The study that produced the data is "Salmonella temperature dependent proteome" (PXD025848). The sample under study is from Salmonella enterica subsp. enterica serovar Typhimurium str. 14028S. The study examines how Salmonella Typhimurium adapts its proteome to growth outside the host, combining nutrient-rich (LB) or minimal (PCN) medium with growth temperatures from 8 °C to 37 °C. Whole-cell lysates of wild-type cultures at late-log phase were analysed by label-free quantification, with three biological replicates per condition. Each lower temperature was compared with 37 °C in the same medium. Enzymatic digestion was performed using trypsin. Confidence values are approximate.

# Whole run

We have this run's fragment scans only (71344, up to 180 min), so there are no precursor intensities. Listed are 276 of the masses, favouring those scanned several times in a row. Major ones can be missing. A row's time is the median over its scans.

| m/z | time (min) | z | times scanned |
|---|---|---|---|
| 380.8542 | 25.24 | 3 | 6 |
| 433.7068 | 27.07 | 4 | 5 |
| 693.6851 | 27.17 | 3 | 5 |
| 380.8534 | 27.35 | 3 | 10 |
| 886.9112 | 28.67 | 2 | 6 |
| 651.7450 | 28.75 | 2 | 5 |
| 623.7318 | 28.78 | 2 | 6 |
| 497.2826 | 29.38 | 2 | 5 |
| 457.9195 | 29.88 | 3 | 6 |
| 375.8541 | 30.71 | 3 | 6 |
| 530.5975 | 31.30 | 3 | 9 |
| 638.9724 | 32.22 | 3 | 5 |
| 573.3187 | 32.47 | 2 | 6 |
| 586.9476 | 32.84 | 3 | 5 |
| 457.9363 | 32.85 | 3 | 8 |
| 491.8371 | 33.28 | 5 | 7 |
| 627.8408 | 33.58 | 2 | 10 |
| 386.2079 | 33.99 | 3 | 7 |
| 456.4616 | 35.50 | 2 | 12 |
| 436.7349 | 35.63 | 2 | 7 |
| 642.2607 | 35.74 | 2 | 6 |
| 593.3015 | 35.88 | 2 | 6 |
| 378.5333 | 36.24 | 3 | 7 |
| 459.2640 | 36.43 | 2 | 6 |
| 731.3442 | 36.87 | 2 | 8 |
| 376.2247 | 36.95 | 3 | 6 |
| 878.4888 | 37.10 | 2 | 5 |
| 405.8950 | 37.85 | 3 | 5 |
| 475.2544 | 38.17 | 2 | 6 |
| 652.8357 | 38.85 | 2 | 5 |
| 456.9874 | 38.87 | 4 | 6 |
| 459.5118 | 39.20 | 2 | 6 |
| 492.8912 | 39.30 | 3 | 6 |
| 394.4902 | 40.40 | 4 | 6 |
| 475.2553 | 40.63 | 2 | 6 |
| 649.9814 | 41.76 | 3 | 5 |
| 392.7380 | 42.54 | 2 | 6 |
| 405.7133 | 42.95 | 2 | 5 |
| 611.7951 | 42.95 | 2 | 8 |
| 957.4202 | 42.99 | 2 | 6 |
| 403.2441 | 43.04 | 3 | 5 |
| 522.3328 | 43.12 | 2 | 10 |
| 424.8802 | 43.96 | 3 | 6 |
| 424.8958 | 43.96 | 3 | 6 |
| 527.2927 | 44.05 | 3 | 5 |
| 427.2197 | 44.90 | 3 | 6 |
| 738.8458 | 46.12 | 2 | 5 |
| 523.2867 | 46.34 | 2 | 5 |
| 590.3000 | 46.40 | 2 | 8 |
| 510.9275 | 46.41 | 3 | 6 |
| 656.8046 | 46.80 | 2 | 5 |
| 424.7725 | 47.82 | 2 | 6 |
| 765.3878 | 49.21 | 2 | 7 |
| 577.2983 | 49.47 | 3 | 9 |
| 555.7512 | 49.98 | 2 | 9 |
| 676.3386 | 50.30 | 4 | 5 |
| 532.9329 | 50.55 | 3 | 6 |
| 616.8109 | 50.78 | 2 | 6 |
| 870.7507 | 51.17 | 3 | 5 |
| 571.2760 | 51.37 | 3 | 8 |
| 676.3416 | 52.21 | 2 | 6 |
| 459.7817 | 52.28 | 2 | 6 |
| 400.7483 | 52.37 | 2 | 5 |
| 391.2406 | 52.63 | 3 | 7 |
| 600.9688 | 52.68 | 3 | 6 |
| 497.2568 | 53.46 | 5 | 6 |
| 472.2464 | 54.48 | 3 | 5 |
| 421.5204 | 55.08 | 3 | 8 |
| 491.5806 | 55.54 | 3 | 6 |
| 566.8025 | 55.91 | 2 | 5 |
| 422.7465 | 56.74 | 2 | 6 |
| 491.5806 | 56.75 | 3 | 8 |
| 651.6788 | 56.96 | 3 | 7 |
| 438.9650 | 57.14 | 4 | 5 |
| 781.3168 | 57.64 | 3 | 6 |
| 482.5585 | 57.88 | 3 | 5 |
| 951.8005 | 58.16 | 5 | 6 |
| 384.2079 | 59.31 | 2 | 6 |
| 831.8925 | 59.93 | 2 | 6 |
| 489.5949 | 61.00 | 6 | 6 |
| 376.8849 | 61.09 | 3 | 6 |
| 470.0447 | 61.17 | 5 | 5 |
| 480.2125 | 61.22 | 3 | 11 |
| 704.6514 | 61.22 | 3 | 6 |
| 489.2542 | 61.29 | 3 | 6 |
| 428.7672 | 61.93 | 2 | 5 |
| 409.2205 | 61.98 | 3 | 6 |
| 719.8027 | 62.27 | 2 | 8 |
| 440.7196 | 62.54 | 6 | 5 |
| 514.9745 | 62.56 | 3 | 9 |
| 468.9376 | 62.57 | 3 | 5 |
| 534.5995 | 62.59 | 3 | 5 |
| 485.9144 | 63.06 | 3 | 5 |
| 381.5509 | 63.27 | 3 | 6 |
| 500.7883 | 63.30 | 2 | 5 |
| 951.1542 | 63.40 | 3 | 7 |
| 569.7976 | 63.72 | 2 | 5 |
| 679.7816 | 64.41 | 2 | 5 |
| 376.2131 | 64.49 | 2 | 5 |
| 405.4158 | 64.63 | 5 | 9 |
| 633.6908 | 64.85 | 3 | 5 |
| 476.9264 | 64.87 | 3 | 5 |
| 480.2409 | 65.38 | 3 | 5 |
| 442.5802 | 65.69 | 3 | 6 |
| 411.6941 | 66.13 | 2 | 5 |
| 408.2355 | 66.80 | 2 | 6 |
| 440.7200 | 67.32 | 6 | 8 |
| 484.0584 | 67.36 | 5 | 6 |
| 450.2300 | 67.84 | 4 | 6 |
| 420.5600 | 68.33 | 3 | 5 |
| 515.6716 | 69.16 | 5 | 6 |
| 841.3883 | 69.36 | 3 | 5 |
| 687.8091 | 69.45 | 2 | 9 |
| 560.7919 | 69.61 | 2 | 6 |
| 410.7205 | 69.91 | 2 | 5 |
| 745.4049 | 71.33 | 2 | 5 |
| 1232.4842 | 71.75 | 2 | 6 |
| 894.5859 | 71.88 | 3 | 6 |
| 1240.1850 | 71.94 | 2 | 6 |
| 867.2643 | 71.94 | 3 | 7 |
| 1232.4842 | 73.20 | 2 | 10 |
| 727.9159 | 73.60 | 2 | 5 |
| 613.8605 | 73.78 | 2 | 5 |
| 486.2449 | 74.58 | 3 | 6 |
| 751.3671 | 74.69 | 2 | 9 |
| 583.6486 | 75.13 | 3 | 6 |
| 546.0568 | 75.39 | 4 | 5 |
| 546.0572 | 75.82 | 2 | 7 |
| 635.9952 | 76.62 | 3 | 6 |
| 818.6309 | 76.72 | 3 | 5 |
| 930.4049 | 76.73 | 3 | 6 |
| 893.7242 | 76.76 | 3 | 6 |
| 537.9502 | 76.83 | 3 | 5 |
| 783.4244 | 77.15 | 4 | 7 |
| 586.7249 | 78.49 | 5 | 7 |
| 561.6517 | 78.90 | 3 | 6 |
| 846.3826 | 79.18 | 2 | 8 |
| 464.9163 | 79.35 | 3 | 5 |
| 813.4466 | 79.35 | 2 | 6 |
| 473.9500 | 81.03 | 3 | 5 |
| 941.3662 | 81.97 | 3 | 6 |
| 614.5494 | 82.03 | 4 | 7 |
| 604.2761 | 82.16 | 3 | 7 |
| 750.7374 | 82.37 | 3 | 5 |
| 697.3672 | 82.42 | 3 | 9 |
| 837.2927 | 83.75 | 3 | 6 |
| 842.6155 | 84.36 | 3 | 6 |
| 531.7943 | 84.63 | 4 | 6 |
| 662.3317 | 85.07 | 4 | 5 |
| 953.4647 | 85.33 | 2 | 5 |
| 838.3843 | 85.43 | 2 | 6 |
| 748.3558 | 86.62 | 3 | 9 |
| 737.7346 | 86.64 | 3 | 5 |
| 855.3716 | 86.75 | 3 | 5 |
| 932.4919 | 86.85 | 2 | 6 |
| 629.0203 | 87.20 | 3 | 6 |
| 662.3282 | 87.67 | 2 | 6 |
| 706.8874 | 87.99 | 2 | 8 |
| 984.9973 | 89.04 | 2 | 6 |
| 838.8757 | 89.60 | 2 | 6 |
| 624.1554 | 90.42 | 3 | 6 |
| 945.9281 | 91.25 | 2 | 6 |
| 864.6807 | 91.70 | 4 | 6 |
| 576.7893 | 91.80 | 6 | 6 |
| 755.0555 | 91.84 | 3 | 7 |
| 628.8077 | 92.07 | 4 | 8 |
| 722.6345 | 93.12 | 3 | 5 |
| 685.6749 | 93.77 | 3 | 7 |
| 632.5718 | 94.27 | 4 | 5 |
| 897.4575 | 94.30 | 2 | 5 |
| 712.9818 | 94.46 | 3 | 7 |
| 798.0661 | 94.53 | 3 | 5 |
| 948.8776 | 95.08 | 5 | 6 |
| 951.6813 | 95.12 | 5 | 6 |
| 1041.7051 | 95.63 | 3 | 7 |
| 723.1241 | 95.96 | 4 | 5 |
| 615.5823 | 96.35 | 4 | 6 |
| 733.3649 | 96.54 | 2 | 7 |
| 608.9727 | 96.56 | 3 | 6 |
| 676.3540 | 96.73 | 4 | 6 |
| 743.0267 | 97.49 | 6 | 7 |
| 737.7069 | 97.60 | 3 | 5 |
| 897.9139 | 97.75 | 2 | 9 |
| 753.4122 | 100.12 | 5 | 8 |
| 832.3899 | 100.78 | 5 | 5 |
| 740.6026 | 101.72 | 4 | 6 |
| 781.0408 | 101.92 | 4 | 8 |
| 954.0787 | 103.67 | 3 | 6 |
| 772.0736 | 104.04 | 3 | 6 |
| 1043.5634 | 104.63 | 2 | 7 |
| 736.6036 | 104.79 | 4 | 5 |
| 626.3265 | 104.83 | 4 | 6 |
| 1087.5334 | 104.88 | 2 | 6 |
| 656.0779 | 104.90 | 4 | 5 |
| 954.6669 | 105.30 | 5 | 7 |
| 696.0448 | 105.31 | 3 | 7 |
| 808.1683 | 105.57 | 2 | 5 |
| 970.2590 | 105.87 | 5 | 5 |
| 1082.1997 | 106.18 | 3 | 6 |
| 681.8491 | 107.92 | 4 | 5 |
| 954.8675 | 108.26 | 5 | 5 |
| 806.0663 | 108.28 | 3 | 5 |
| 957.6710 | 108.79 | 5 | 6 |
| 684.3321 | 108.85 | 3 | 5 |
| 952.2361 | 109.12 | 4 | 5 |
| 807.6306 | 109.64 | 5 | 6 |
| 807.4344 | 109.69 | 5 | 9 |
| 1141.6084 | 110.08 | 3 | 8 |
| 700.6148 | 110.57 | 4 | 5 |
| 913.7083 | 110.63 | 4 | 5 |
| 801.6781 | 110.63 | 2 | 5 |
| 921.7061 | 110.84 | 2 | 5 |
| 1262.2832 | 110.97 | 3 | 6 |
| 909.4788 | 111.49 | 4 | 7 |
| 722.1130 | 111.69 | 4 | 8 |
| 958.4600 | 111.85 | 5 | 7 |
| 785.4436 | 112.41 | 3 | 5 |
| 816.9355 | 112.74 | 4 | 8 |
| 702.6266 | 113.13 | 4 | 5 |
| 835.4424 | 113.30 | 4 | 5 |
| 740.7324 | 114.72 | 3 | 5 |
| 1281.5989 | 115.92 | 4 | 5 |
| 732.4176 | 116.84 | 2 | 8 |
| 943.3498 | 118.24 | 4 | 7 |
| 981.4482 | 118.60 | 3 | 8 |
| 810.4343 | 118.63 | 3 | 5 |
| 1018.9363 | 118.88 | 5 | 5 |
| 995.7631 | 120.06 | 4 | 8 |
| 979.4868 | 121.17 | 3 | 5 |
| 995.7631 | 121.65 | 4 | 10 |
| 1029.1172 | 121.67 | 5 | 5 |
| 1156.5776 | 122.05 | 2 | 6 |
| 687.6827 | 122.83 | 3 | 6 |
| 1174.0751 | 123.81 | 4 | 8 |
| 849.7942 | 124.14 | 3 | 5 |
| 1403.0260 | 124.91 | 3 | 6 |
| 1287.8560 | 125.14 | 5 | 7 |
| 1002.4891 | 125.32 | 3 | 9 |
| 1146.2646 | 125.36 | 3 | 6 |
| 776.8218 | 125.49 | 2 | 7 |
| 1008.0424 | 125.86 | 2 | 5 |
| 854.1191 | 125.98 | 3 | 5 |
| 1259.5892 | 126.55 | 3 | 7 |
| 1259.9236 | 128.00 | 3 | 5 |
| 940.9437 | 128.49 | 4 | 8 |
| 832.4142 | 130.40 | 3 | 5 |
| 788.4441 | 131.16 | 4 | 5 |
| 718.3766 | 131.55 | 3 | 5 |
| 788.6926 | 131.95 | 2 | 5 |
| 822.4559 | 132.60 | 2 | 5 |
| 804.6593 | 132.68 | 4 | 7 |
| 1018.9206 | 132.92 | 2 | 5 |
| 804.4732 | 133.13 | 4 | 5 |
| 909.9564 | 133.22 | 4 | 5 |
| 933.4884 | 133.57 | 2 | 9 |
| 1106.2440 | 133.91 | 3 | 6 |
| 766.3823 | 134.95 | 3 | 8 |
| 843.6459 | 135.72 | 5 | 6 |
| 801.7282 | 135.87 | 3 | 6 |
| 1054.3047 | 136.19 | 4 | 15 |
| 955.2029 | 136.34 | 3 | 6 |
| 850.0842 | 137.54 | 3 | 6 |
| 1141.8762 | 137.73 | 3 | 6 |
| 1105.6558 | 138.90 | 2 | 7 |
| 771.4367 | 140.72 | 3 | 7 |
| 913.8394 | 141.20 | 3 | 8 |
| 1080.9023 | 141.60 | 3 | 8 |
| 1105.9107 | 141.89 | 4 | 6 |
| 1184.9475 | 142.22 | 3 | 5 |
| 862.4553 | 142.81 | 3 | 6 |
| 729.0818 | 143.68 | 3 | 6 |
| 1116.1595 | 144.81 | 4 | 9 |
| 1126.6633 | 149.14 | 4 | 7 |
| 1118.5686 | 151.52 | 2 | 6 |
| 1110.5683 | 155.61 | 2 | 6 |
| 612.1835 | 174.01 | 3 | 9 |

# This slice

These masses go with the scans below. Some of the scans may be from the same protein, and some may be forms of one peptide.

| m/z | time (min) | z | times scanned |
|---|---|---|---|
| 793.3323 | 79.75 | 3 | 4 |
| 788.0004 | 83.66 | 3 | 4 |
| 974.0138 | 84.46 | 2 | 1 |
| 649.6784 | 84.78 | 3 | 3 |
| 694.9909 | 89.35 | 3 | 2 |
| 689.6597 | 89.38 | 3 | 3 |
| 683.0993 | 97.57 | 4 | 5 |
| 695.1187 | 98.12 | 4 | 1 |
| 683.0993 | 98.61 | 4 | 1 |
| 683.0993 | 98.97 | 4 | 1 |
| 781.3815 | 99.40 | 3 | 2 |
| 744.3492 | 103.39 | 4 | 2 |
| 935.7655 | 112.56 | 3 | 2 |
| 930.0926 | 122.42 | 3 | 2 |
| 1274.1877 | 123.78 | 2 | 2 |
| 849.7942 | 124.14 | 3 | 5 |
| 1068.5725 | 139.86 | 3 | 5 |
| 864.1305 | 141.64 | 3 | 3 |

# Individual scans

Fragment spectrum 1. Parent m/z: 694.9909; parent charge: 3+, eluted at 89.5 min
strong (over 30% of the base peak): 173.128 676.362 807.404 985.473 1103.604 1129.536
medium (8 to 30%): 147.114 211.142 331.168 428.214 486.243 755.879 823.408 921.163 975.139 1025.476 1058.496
Fragment matches: 676.362: y_6; 1129.536: b_11; 173.128: a_2; 807.404: y_7; 1058.496: b_10; 1025.476: y_9
Suggested sequence: TVEVSHGNYAAM(ox)MADTITR
Confidence in the match: tentative, 40%
Alternatives: TVEVSHGNYAAMM(ox)ADTITR - doubtful, 20%; other - tentative, 40%
The site of the modification is ambiguous.
Protein: Glycine betaine/proline betaine-binding periplasmic protein (proX, Q8ZML1), if the peptide is right

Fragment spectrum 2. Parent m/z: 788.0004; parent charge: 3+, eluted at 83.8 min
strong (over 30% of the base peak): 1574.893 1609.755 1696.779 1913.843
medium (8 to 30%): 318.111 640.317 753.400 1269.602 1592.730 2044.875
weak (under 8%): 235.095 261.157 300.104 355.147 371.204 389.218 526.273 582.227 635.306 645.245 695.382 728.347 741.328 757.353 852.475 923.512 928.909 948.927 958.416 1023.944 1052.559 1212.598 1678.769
Fragment matches: 1609.755: y_14; 1696.779: y_15; 1913.843: y_17; 1269.602: y_11; 1592.730: y_14-NH3; 318.111: b_3; 2044.875: y_18; 753.400: y_6; 640.317: y_5; 923.512: y_8; 526.273: y_4; 1678.769: y_15-H2O; 852.475: y_7; 728.347: y_12++; 1052.559: y_9; 928.909: y_16++; 1212.598: y_10; 948.927: y_17-NH3++; 635.306: y_11++; 261.157: y_2; 371.204: y_3-H2O; 389.218: y_3; 300.104: b_3-H2O
Suggested sequence: ADMMGC(cam)SPGWGC(cam)EAVINHQNK
Confidence in the match: confident, 99%
Protein: Glycine betaine/proline betaine-binding periplasmic protein (proX, Q8ZML1)

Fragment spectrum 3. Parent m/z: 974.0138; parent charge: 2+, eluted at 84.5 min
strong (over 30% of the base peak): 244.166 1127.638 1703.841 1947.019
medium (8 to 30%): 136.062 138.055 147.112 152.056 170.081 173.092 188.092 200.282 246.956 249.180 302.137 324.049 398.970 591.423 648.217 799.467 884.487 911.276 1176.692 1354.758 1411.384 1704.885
Fragment matches: 1947.019: precursor; 244.166: y_2; 1127.638: y_10; 1703.841: b_15; 1354.758: y_12; 799.467: y_7; 173.092: b_2; 302.137: b_3; 147.112: y_1
Suggested sequence: TAEQYNITNIAQLKDPK
Confidence in the match: fairly confident, 90%
Protein: Glycine betaine/proline betaine-binding periplasmic protein (proX, Q8ZML1)

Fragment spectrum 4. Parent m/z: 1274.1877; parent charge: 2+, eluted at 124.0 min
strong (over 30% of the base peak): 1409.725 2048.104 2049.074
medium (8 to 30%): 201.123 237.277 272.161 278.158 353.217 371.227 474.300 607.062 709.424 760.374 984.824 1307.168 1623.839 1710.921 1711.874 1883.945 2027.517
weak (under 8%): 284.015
Fragment matches: 2049.074: y_18; 1409.725: y_12; 1623.839: y_14; 272.161: b_3; 353.217: b_4-H2O; 709.424: b_7; 474.300: y_4; 201.123: int(TV); 371.227: b_4
Suggested sequence: GITVQPIQSTISEETFQTLLVSR
Confidence in the match: fairly confident, 90%
Protein: Glycine betaine/proline betaine-binding periplasmic protein (proX, Q8ZML1)

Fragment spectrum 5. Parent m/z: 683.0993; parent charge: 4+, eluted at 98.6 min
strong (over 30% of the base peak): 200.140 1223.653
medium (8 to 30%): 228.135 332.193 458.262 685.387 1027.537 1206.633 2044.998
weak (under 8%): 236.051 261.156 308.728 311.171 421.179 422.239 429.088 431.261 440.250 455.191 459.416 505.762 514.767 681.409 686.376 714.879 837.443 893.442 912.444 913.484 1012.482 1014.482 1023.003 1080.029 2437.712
Fragment matches: 1223.653: y_11; 200.140: a_2; 2044.998: y_19; 1206.633: y_11-NH3; 1027.537: y_9; 228.135: b_2; 332.193: y_3; 685.387: b_6; 458.262: int(IDTK); 913.484: y_8; 1023.003: y_19++; 1014.482: y_19-NH3++; 261.156: y_2; 311.171: int(PVN); 431.261: y_4; 455.191: int(PN(deam)GAN); 681.409: y_6; 505.762: y_9-NH3++
Suggested sequence: NIDTKLPN(deam)GANYGFPVNTMHIVANK
Confidence in the match: leaning, 75%
Alternatives: NIDTKLPNGAN(deam)YGFPVNTMHIVANK - doubtful, 10%; other - doubtful, 15%
The site of the modification is ambiguous.
Protein: Glycine betaine/proline betaine-binding periplasmic protein (proX, Q8ZML1)

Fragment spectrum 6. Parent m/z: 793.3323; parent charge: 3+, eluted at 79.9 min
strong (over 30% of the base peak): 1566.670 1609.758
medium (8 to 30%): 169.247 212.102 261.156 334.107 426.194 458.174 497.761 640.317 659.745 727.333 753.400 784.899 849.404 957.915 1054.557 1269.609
Relative to scan 2, this peptide measures about 16.00 Da heavier. Shared peaks include scan 2's y_2, y_5, y_6, y_11 and y_14. Moved by the same mass: that scan's b_3 to 334.107.
Fragment matches: 1609.758: y_14; 1269.609: y_11; 753.400: y_6; 334.107: b_3; 261.156: y_2; 640.317: y_5; 458.174: b_5-CH4SO
Suggested sequence: ADM(ox)MGC(cam)SPGWGC(cam)EAVINHQNK
Confidence in the match: fairly confident, 85%
Alternatives: other - doubtful, 15%
Protein: Glycine betaine/proline betaine-binding periplasmic protein (proX, Q8ZML1)

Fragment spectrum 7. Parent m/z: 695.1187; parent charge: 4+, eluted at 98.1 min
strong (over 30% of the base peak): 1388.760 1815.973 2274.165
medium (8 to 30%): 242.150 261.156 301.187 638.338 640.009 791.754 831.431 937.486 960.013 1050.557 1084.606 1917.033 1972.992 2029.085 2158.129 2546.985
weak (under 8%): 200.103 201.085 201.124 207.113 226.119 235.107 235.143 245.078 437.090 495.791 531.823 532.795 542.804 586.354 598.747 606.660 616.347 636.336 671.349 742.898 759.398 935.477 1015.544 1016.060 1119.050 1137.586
Fragment matches: 2274.165: y_20; 1815.973: y_16; 791.754: y_21+++; 1917.033: y_17; 242.150: b_3; 301.187: y_3; 226.119: int(APG); 207.113: int(AY-CO); 1015.544: y_18++; 586.354: y_6; 235.107: int(AY); 245.078: int(DE); 1137.586: y_20++
Suggested sequence: GLAYVDELTPEQIREYRGTLTAPGK
Confidence in the match: fairly confident, 90%
Protein: Glutamine--tRNA ligase (glnS, Q8ZQX5)

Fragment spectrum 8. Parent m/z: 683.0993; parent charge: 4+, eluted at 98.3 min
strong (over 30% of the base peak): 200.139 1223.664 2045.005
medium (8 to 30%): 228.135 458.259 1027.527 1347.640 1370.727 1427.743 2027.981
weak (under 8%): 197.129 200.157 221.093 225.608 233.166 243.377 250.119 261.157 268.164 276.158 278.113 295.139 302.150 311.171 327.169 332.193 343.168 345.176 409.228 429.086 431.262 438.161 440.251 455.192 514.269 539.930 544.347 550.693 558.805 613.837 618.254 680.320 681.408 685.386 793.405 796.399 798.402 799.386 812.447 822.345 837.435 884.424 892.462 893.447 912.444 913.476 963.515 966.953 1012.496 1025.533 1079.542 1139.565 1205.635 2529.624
Fragment matches: 1223.664: y_11; 2045.005: y_19; 200.139: a_2; 1027.527: y_9; 1427.743: y_13; 1370.727: y_12; 2027.981: y_19-NH3; 458.259: int(IDTK); 228.135: b_2; 1205.635: y_11-H2O; 431.262: y_4; 913.476: y_8; 685.386: b_6; 332.193: y_3; 261.157: y_2; 812.447: y_7; 681.408: y_6; 680.320: b_13++; 514.269: y_9++; 544.347: y_5; 1079.542: y_20++; 455.192: int(PN(deam)GAN); 1139.565: b_11; 345.176: int(DTK); 197.129: int(PV); 311.171: int(PVN); 1025.533: b_10; 618.254: int(PN(deam)GANY); 250.119: int(NY-CO); 278.113: int(NY); 796.399: y_22+++; 327.169: int(DTK-H2O); 343.168: b_3; 302.150: int(GFP); 221.093: int(YG)
Suggested sequence: NIDTKLPN(deam)GANYGFPVNTMHIVANK
Confidence in the match: fairly confident, 90%
Protein: Glycine betaine/proline betaine-binding periplasmic protein (proX, Q8ZML1)

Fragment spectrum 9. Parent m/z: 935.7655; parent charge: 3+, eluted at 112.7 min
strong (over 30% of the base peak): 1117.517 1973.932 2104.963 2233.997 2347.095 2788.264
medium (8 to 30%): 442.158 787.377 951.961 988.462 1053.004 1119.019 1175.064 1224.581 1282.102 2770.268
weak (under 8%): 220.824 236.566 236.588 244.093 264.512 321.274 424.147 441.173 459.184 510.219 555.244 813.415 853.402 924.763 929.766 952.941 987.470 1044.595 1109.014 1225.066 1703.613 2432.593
Fragment matches: 2233.997: y_19; 2347.095: y_20; 2104.963: y_18; 1973.932: y_17; 1117.517: y_19++; 1053.004: y_18++; 951.961: y_16++; 1224.581: y_21++; 787.377: y_13++; 442.158: b_4-NH3; 1109.014: y_19-NH3++; 929.766: precursor-H2O+++; 244.093: b_2; 555.244: b_5-NH3; 459.184: b_4; 813.415: y_7; 441.173: b_4-H2O; 987.470: y_17++
Suggested sequence: QDNTIEMASLESC(cam)IREDLNENAPR
Confidence in the match: fairly confident, 90%
Protein: Glutamine--tRNA ligase (glnS, Q8ZQX5)

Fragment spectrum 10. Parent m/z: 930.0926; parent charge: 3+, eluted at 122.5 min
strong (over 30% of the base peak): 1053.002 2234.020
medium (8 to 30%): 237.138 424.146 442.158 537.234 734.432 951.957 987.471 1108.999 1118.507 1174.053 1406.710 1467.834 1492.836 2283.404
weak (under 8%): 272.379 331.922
Compared with scan 9, the neutral mass is about 17.02 Da lighter. The peaks in common include scan 9's y_16++, y_17++, y_18++ and y_19. Moved by the same mass: that scan's b_4 to 442.158.
Fragment matches: 2234.020: y_19; 1053.002: y_18++; 424.146: b_4-H2O; 442.158: b_4; 987.471: y_17++; 1174.053: y_20++; 951.957: y_16++; 537.234: b_5-H2O; 1108.999: y_19-NH3++
Suggested sequence: (pyro)-QDNTIEMASLESC(cam)IREDLNENAPR
Confidence in the match: tentative, 60%
Alternatives: other - tentative, 40%
Protein: Glutamine--tRNA ligase (glnS, Q8ZQX5), if the peptide is right

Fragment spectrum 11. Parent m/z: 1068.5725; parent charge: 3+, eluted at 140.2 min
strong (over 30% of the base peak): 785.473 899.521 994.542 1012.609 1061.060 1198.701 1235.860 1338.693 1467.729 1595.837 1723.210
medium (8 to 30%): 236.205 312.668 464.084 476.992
Fragment matches: 1198.701: y_11; 1012.609: y_9; 994.542: b_8; 785.473: y_7; 899.521: y_8
Suggested sequence: LYDRLFSVPNPGAAEDFLSVINPESLVIK
Confidence in the match: tentative, 60%
Alternatives: other - tentative, 40%
Protein: Glutamine--tRNA ligase (glnS, Q8ZQX5), if the peptide is right

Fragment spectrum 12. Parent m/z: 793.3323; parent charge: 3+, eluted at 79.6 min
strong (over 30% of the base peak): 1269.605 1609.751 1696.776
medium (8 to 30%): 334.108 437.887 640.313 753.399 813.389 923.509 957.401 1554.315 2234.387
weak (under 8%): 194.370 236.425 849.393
Same precursor as scan 6 and at about the same time. Recurring here: scan 6's b_3, y_5, y_6, y_11 and y_14.
Fragment matches: 1609.751: y_14; 1269.605: y_11; 1696.776: y_15; 923.509: y_8; 334.108: b_3; 640.313: y_5; 753.399: y_6
Suggested sequence: ADM(ox)MGC(cam)SPGWGC(cam)EAVINHQNK
Confidence in the match: leaning, 80%
Alternatives: ADMM(ox)GC(cam)SPGWGC(cam)EAVINHQNK - doubtful, 5%
The site of the modification is ambiguous.
Protein: Glycine betaine/proline betaine-binding periplasmic protein (proX, Q8ZML1)

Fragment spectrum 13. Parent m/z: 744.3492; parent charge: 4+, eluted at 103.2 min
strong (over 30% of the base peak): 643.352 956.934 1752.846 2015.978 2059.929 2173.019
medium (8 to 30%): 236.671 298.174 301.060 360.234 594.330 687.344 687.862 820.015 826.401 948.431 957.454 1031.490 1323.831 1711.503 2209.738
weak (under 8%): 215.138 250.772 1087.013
Fragment matches: 2059.929: y_18; 1752.846: y_16; 643.352: y_6; 956.934: y_17++; 2173.019: y_19; 826.401: y_15++; 687.344: y_13++; 360.234: y_3; 948.431: y_17-NH3++; 594.330: y_11++; 215.138: int(IT); 1087.013: y_19++
Suggested sequence: DAEGNITTIFC(cam)TYDADTLSKDPADGRK
Confidence in the match: fairly confident, 90%
Protein: Glutamine--tRNA ligase (glnS, Q8ZQX5)

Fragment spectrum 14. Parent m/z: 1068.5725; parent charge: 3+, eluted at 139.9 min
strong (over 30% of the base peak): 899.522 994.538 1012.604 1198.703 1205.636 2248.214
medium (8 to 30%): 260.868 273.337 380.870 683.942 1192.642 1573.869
Fragment matches: 994.538: b_8; 1012.604: y_9; 1198.703: y_11; 1205.636: b_10; 899.522: y_8; 1573.869: y_14
Suggested sequence: LYDRLFSVPNPGAAEDFLSVINPESLVIK
Confidence in the match: tentative, 60%
Alternatives: other - tentative, 40%
Protein: Glutamine--tRNA ligase (glnS, Q8ZQX5), if the peptide is right

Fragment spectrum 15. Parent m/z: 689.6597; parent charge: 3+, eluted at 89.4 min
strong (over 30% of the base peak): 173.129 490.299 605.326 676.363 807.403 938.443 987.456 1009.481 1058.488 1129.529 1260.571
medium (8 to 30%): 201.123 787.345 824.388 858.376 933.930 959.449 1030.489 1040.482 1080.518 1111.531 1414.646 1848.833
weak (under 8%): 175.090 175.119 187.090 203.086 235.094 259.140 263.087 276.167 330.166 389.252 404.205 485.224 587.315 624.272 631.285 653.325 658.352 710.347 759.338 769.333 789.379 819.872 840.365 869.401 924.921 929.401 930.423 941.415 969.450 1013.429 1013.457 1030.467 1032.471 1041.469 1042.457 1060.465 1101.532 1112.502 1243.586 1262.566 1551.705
Fragment matches: 807.403: y_7; 676.363: y_6; 1129.529: b_11; 938.443: y_8; 1009.481: y_9; 605.326: y_5; 987.456: b_9; 1058.488: b_10; 490.299: y_4; 173.129: a_2; 1260.571: b_12; 824.388: b_8; 201.123: b_2; 933.930: y_17++; 1030.489: a_10; 1414.646: y_13; 1080.518: y_10; 1848.833: y_17-H2O; 1040.482: b_10-H2O; 1112.502: b_11-NH3; 1551.705: y_14; 175.119: y_1; 276.167: y_2; 658.352: y_6-H2O; 389.252: y_3; 1101.532: a_11; 175.090: int(AM-CO); 203.086: int(AM); 1243.586: y_11; 485.224: b_9-H2O++; 330.166: b_3; 1041.469: b_10-NH3; 653.325: b_6; 259.140: y_2-NH3; 235.094: int(MM-CO); 819.872: y_15++; 710.347: b_7; 263.087: int(MM); 924.921: y_17-H2O++; 404.205: y_7++; 587.315: y_5-H2O; 869.401: y_16++; 969.450: b_9-H2O
Suggested sequence: TVEVSHGNYAAMMADTITR
Confidence in the match: confident, 99%
Protein: Glycine betaine/proline betaine-binding periplasmic protein (proX, Q8ZML1)

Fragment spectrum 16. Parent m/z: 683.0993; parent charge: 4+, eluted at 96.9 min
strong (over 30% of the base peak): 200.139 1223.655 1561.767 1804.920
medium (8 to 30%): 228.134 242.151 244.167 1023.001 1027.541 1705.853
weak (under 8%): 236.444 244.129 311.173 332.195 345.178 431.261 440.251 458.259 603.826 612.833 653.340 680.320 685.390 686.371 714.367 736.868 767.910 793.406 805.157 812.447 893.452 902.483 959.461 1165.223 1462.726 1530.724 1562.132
The same precursor as scan 8. Shared peaks include scan 8's b_2, b_6, b_13++, y_3, y_4, y_7, y_9 and y_11.
Fragment matches: 1223.655: y_11; 200.139: a_2; 1027.541: y_9; 1023.001: y_19++; 228.134: b_2; 458.259: int(IDTK); 332.195: y_3; 959.461: b_18++; 680.320: b_13++; 714.367: y_13++; 431.261: y_4; 812.447: y_7; 311.173: int(PVN); 603.826: y_11-NH3++; 685.390: b_6; 244.129: y_2-NH3; 345.178: int(DTK)
Suggested sequence: NIDTKLPN(deam)GANYGFPVNTMHIVANK
Confidence in the match: leaning, 75%
Alternatives: NIDTKLPNGAN(deam)YGFPVNTMHIVANK - doubtful, 15%
The site of the modification is ambiguous.
Protein: Glycine betaine/proline betaine-binding periplasmic protein (proX, Q8ZML1)

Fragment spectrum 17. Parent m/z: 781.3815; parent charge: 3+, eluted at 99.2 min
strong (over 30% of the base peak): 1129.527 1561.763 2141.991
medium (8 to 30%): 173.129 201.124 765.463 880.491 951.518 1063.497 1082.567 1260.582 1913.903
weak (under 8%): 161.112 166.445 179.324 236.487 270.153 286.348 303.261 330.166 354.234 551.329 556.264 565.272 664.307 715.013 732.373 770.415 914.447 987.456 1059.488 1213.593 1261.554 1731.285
Relative to scan 15, this peptide measures about 275.17 Da heavier. Recurring here: that scan's b_2, b_3, b_9, b_11 and b_12. Shifted by that mass: that scan's y_2 to 551.329 (y_4 here), y_4 to 765.463 (y_6 here), y_5 to 880.491 (y_7 here), y_6 to 951.518 (y_8 here), y_7 to 1082.567 (y_9 here).
Fragment matches: 1129.527: b_11; 2141.991: y_19; 951.518: y_8; 1913.903: y_17; 880.491: y_7; 173.129: a_2; 1082.567: y_9; 1260.582: b_12; 201.124: b_2; 765.463: y_6; 1213.593: y_10; 330.166: b_3; 987.456: b_9; 551.329: y_4; 565.272: b_11++; 556.264: b_11-H2O++
Suggested sequence: TVEVSHGNYAAMMADTITRFK
Confidence in the match: confident, 99%
Protein: Glycine betaine/proline betaine-binding periplasmic protein (proX, Q8ZML1)

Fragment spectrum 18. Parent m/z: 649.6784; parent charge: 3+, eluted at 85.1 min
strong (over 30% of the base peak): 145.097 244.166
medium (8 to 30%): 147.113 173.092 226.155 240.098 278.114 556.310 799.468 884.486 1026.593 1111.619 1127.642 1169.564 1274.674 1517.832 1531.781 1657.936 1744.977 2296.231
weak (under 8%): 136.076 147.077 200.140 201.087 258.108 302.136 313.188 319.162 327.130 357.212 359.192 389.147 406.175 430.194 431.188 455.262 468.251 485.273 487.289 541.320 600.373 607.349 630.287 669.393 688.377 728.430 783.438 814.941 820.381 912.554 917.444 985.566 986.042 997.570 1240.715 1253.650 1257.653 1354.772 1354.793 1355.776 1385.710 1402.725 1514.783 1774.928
Same neutral mass as scan 3, at another charge. The peaks in common include that scan's b_2, b_3, y_1, y_2, y_7, y_10 and y_12.
Fragment matches: 244.166: y_2; 145.097: a_2; 173.092: b_2; 1127.642: y_10; 799.468: y_7; 1517.832: y_13; 226.155: y_2-H2O; 1026.593: y_9; 147.113: y_1; 240.098: int(EQ-H2O); 278.114: int(YN); 1774.928: y_15; 258.108: int(EQ); 1355.776: y_12 M+1; 302.136: b_3; 728.430: y_6; 136.076: Imm-Y; 430.194: b_4; 1354.772: y_12; 912.554: y_8; 600.373: y_5; 485.273: int(QLKD); 359.192: y_3; 201.087: int(AE); 406.175: int(QYN); 313.188: int(IAQ); 487.289: y_4; 357.212: int(LKD); 820.381: b_7; 814.941: y_14-NH3++
Suggested sequence: TAEQYNITNIAQLKDPK
Confidence in the match: confident, 99%
Protein: Glycine betaine/proline betaine-binding periplasmic protein (proX, Q8ZML1)

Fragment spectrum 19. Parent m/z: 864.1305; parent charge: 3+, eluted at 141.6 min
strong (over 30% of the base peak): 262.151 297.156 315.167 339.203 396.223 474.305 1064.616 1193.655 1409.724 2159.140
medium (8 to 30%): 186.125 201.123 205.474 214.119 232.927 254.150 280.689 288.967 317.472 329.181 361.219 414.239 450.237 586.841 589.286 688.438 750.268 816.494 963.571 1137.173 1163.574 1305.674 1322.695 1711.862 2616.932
Against scan 4, this peptide measures about 43.01 Da heavier. Recurring here: scan 4's y_4 and y_12. Shifted by that mass: that scan's b_3 to 315.167, b_4 to 414.239.
Fragment matches: 297.156: b_3-H2O; 2159.140: y_19-H2O; 396.223: b_4-H2O; 1409.724: y_12; 262.151: y_2; 1064.616: y_9; 474.305: y_4; 315.167: b_3; 339.203: int(QPI); 1193.655: y_10; 1322.695: y_11; 816.494: y_7; 963.571: y_8; 361.219: y_3; 214.119: b_2; 1305.674: y_11-NH3; 414.239: b_4; 688.438: y_6; 329.181: int(TVQ); 201.123: int(TV); 186.125: a_2
Suggested sequence: (carb)-GITVQPIQSTISEETFQTLLVSR
Confidence in the match: fairly confident, 90%
Protein: Glycine betaine/proline betaine-binding periplasmic protein (proX, Q8ZML1)

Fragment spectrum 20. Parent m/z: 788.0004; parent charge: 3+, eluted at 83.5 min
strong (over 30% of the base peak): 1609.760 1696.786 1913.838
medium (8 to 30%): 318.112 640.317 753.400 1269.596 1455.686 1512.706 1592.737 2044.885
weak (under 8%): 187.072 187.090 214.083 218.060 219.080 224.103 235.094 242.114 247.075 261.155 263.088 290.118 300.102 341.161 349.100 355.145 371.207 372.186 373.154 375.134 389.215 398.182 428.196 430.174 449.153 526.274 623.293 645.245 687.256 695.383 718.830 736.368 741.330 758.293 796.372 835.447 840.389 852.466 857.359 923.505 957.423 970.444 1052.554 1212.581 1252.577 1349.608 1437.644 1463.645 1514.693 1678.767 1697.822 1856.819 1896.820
Same precursor as scan 2 and at about the same time. The peaks in common include scan 2's y_8, y_9, y_10, y_11, y_14, y_15, y_17 and y_18.
Fragment matches: 1609.760: y_14; 1913.838: y_17; 1696.786: y_15; 1269.596: y_11; 318.112: b_3; 2044.885: y_18; 753.400: y_6; 640.317: y_5; 1592.737: y_14-NH3; 1512.706: y_13; 1455.686: y_12; 923.505: y_8; 1212.581: y_10; 852.466: y_7; 526.274: y_4; 1856.819: y_16; 1896.820: y_17-NH3; 1052.554: y_9; 1252.577: y_11-NH3; 1678.767: y_15-H2O; 187.072: b_2; 389.215: y_3; 235.094: int(MM-CO); 261.155: y_2; 300.102: b_3-H2O; 372.186: y_3-NH3; 623.293: y_5-NH3; 957.423: y_17++; 341.161: int(PGW); 796.372: y_14-H2O++; 218.060: int(GC(cam)); 349.100: int(MGC(cam)); 263.088: int(MM); 840.389: y_15-NH3++; 736.368: y_6-NH3; 242.114: int(SPG); 449.153: b_4; 290.118: a_3; 835.447: y_7-NH3; 371.207: y_3-H2O; 224.103: int(SPG-H2O); 398.182: int(PGWG); 247.075: int(DM); 219.080: int(DM-CO); 428.196: int(SPGW); 687.256: int(PGWGC(cam)E)
Suggested sequence: ADMMGC(cam)SPGWGC(cam)EAVINHQNK
Confidence in the match: confident, 99%
Protein: Glycine betaine/proline betaine-binding periplasmic protein (proX, Q8ZML1)

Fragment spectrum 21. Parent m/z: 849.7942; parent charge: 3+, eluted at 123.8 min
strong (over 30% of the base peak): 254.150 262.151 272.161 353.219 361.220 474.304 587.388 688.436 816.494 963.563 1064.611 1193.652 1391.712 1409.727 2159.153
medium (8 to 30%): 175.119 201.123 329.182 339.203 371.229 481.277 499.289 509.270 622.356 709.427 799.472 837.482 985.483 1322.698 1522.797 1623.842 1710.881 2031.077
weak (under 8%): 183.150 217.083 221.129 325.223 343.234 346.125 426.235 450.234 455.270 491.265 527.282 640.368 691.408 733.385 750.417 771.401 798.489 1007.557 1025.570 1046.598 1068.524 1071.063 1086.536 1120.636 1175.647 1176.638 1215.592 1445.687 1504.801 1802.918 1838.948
The same neutral mass as scan 4, in a different charge state and at about the same time. The peaks in common include that scan's b_3, b_4, b_7, y_4 and y_12.
Fragment matches: 1409.727: y_12; 816.494: y_7; 688.436: y_6; 963.563: y_8; 1064.611: y_9; 474.304: y_4; 262.151: y_2; 1193.652: y_10; 353.219: b_4-H2O; 361.220: y_3; 254.150: b_3-H2O; 587.388: y_5; 272.161: b_3; 1391.712: y_12-H2O; 2159.153: y_19-H2O; 1322.698: y_11; 339.203: int(QPI); 499.289: b_5; 481.277: b_5-H2O; 371.229: b_4; 329.182: int(TVQ); 2031.077: y_18-H2O; 799.472: y_7-NH3; 1710.881: y_15; 837.482: b_8; 175.119: y_1; 201.123: int(TV); 709.427: b_7; 1504.801: y_13-H2O; 1046.598: y_9-H2O; 1025.570: b_10; 640.368: int(PIQSTI); 798.489: y_7-H2O; 1120.636: b_11-H2O; 1007.557: b_10-H2O; 346.125: int(SEE); 217.083: int(SE); 426.235: int(TVQP); 527.282: int(PIQST); 1838.948: y_16; 691.408: b_7-H2O; 343.234: a_4; 1175.647: y_10-H2O
Suggested sequence: GITVQPIQSTISEETFQTLLVSR
Confidence in the match: confident, 99%
Protein: Glycine betaine/proline betaine-binding periplasmic protein (proX, Q8ZML1)

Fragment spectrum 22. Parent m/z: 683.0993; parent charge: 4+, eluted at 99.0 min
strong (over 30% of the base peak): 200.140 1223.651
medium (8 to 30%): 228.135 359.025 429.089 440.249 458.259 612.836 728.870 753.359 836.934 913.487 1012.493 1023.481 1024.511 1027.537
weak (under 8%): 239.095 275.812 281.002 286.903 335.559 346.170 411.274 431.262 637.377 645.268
Fragment matches: 1223.651: y_11; 200.140: a_2; 458.259: int(IDTK); 913.487: y_8; 1027.537: y_9; 228.135: b_2; 431.262: y_4
Suggested sequence: NIDTKLPN(deam)GANYGFPVNTMHIVANK
Confidence in the match: tentative, 45%
Alternatives: NIDTKLPNGAN(deam)YGFPVNTMHIVANK - doubtful, 10%; other - tentative, 45%
Protein: Glycine betaine/proline betaine-binding periplasmic protein (proX, Q8ZML1), if the peptide is right

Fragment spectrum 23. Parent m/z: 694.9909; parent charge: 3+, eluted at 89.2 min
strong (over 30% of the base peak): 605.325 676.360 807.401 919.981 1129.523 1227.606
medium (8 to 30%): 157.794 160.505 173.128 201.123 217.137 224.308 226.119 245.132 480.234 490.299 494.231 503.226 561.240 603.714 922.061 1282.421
Relative to scan 15, this peptide measures about 15.99 Da heavier. The peaks in common include scan 15's b_2, b_11, y_4, y_5, y_6 and y_7.
Fragment matches: 676.360: y_6; 1129.523: b_11; 807.401: y_7; 605.325: y_5; 201.123: b_2; 173.128: a_2; 490.299: y_4; 494.231: b_9++
Suggested sequence: TVEVSHGNYAAM(ox)MADTITR
Confidence in the match: fairly confident, 85%
Alternatives: other - doubtful, 15%
Protein: Glycine betaine/proline betaine-binding periplasmic protein (proX, Q8ZML1)

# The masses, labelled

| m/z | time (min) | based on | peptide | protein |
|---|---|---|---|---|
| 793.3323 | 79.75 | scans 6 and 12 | ADM(ox)MGC(cam)SPGWGC(cam)EAVINHQNK | proX |
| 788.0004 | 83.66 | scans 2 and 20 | ADMMGC(cam)SPGWGC(cam)EAVINHQNK | proX |
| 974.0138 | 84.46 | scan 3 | TAEQYNITNIAQLKDPK | proX |
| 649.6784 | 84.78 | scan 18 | TAEQYNITNIAQLKDPK | proX |
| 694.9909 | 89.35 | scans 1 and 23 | TVEVSHGNYAAM(ox)MADTITR | proX |
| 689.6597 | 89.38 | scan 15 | TVEVSHGNYAAMMADTITR | proX |
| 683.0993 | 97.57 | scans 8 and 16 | NIDTKLPN(deam)GANYGFPVNTMHIVANK | proX |
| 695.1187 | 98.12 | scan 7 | GLAYVDELTPEQIREYRGTLTAPGK | glnS |
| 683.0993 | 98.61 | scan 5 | NIDTKLPN(deam)GANYGFPVNTMHIVANK (site uncertain) | proX |
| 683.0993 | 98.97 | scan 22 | NIDTKLPN(deam)GANYGFPVNTMHIVANK (only a guess) | proX, if the peptide is right |
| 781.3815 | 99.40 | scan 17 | TVEVSHGNYAAMMADTITRFK | proX |
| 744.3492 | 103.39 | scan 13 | DAEGNITTIFC(cam)TYDADTLSKDPADGRK | glnS |
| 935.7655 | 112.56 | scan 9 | QDNTIEMASLESC(cam)IREDLNENAPR | glnS |
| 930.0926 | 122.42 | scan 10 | (pyro)-QDNTIEMASLESC(cam)IREDLNENAPR (uncertain) | glnS, if the peptide is right |
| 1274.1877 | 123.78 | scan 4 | GITVQPIQSTISEETFQTLLVSR | proX |
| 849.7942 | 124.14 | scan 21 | GITVQPIQSTISEETFQTLLVSR | proX |
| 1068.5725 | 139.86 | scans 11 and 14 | LYDRLFSVPNPGAAEDFLSVINPESLVIK (uncertain) | glnS, if the peptide is right |
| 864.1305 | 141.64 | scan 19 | (carb)-GITVQPIQSTISEETFQTLLVSR | proX |

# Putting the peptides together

- Scans 2, 3, 4, 5, 6, 8, 12, 15, 16, 17, 18, 19, 20, 21 and 23: 6 peptides of Glycine betaine/proline betaine-binding periplasmic protein (proX, Q8ZML1). These scans cover residues 28-50, 123-139, 152-172, 179-199 and 240-264 of its 331 residues. Scans 1 and 22 may belong here too.
- Scans 7, 9 and 13: 3 peptides of Glutamine--tRNA ligase (glnS, Q8ZQX5). These scans cover residues 118-142, 319-342 and 427-453 of its 555 residues. Scans 10, 11 and 14 may belong here too.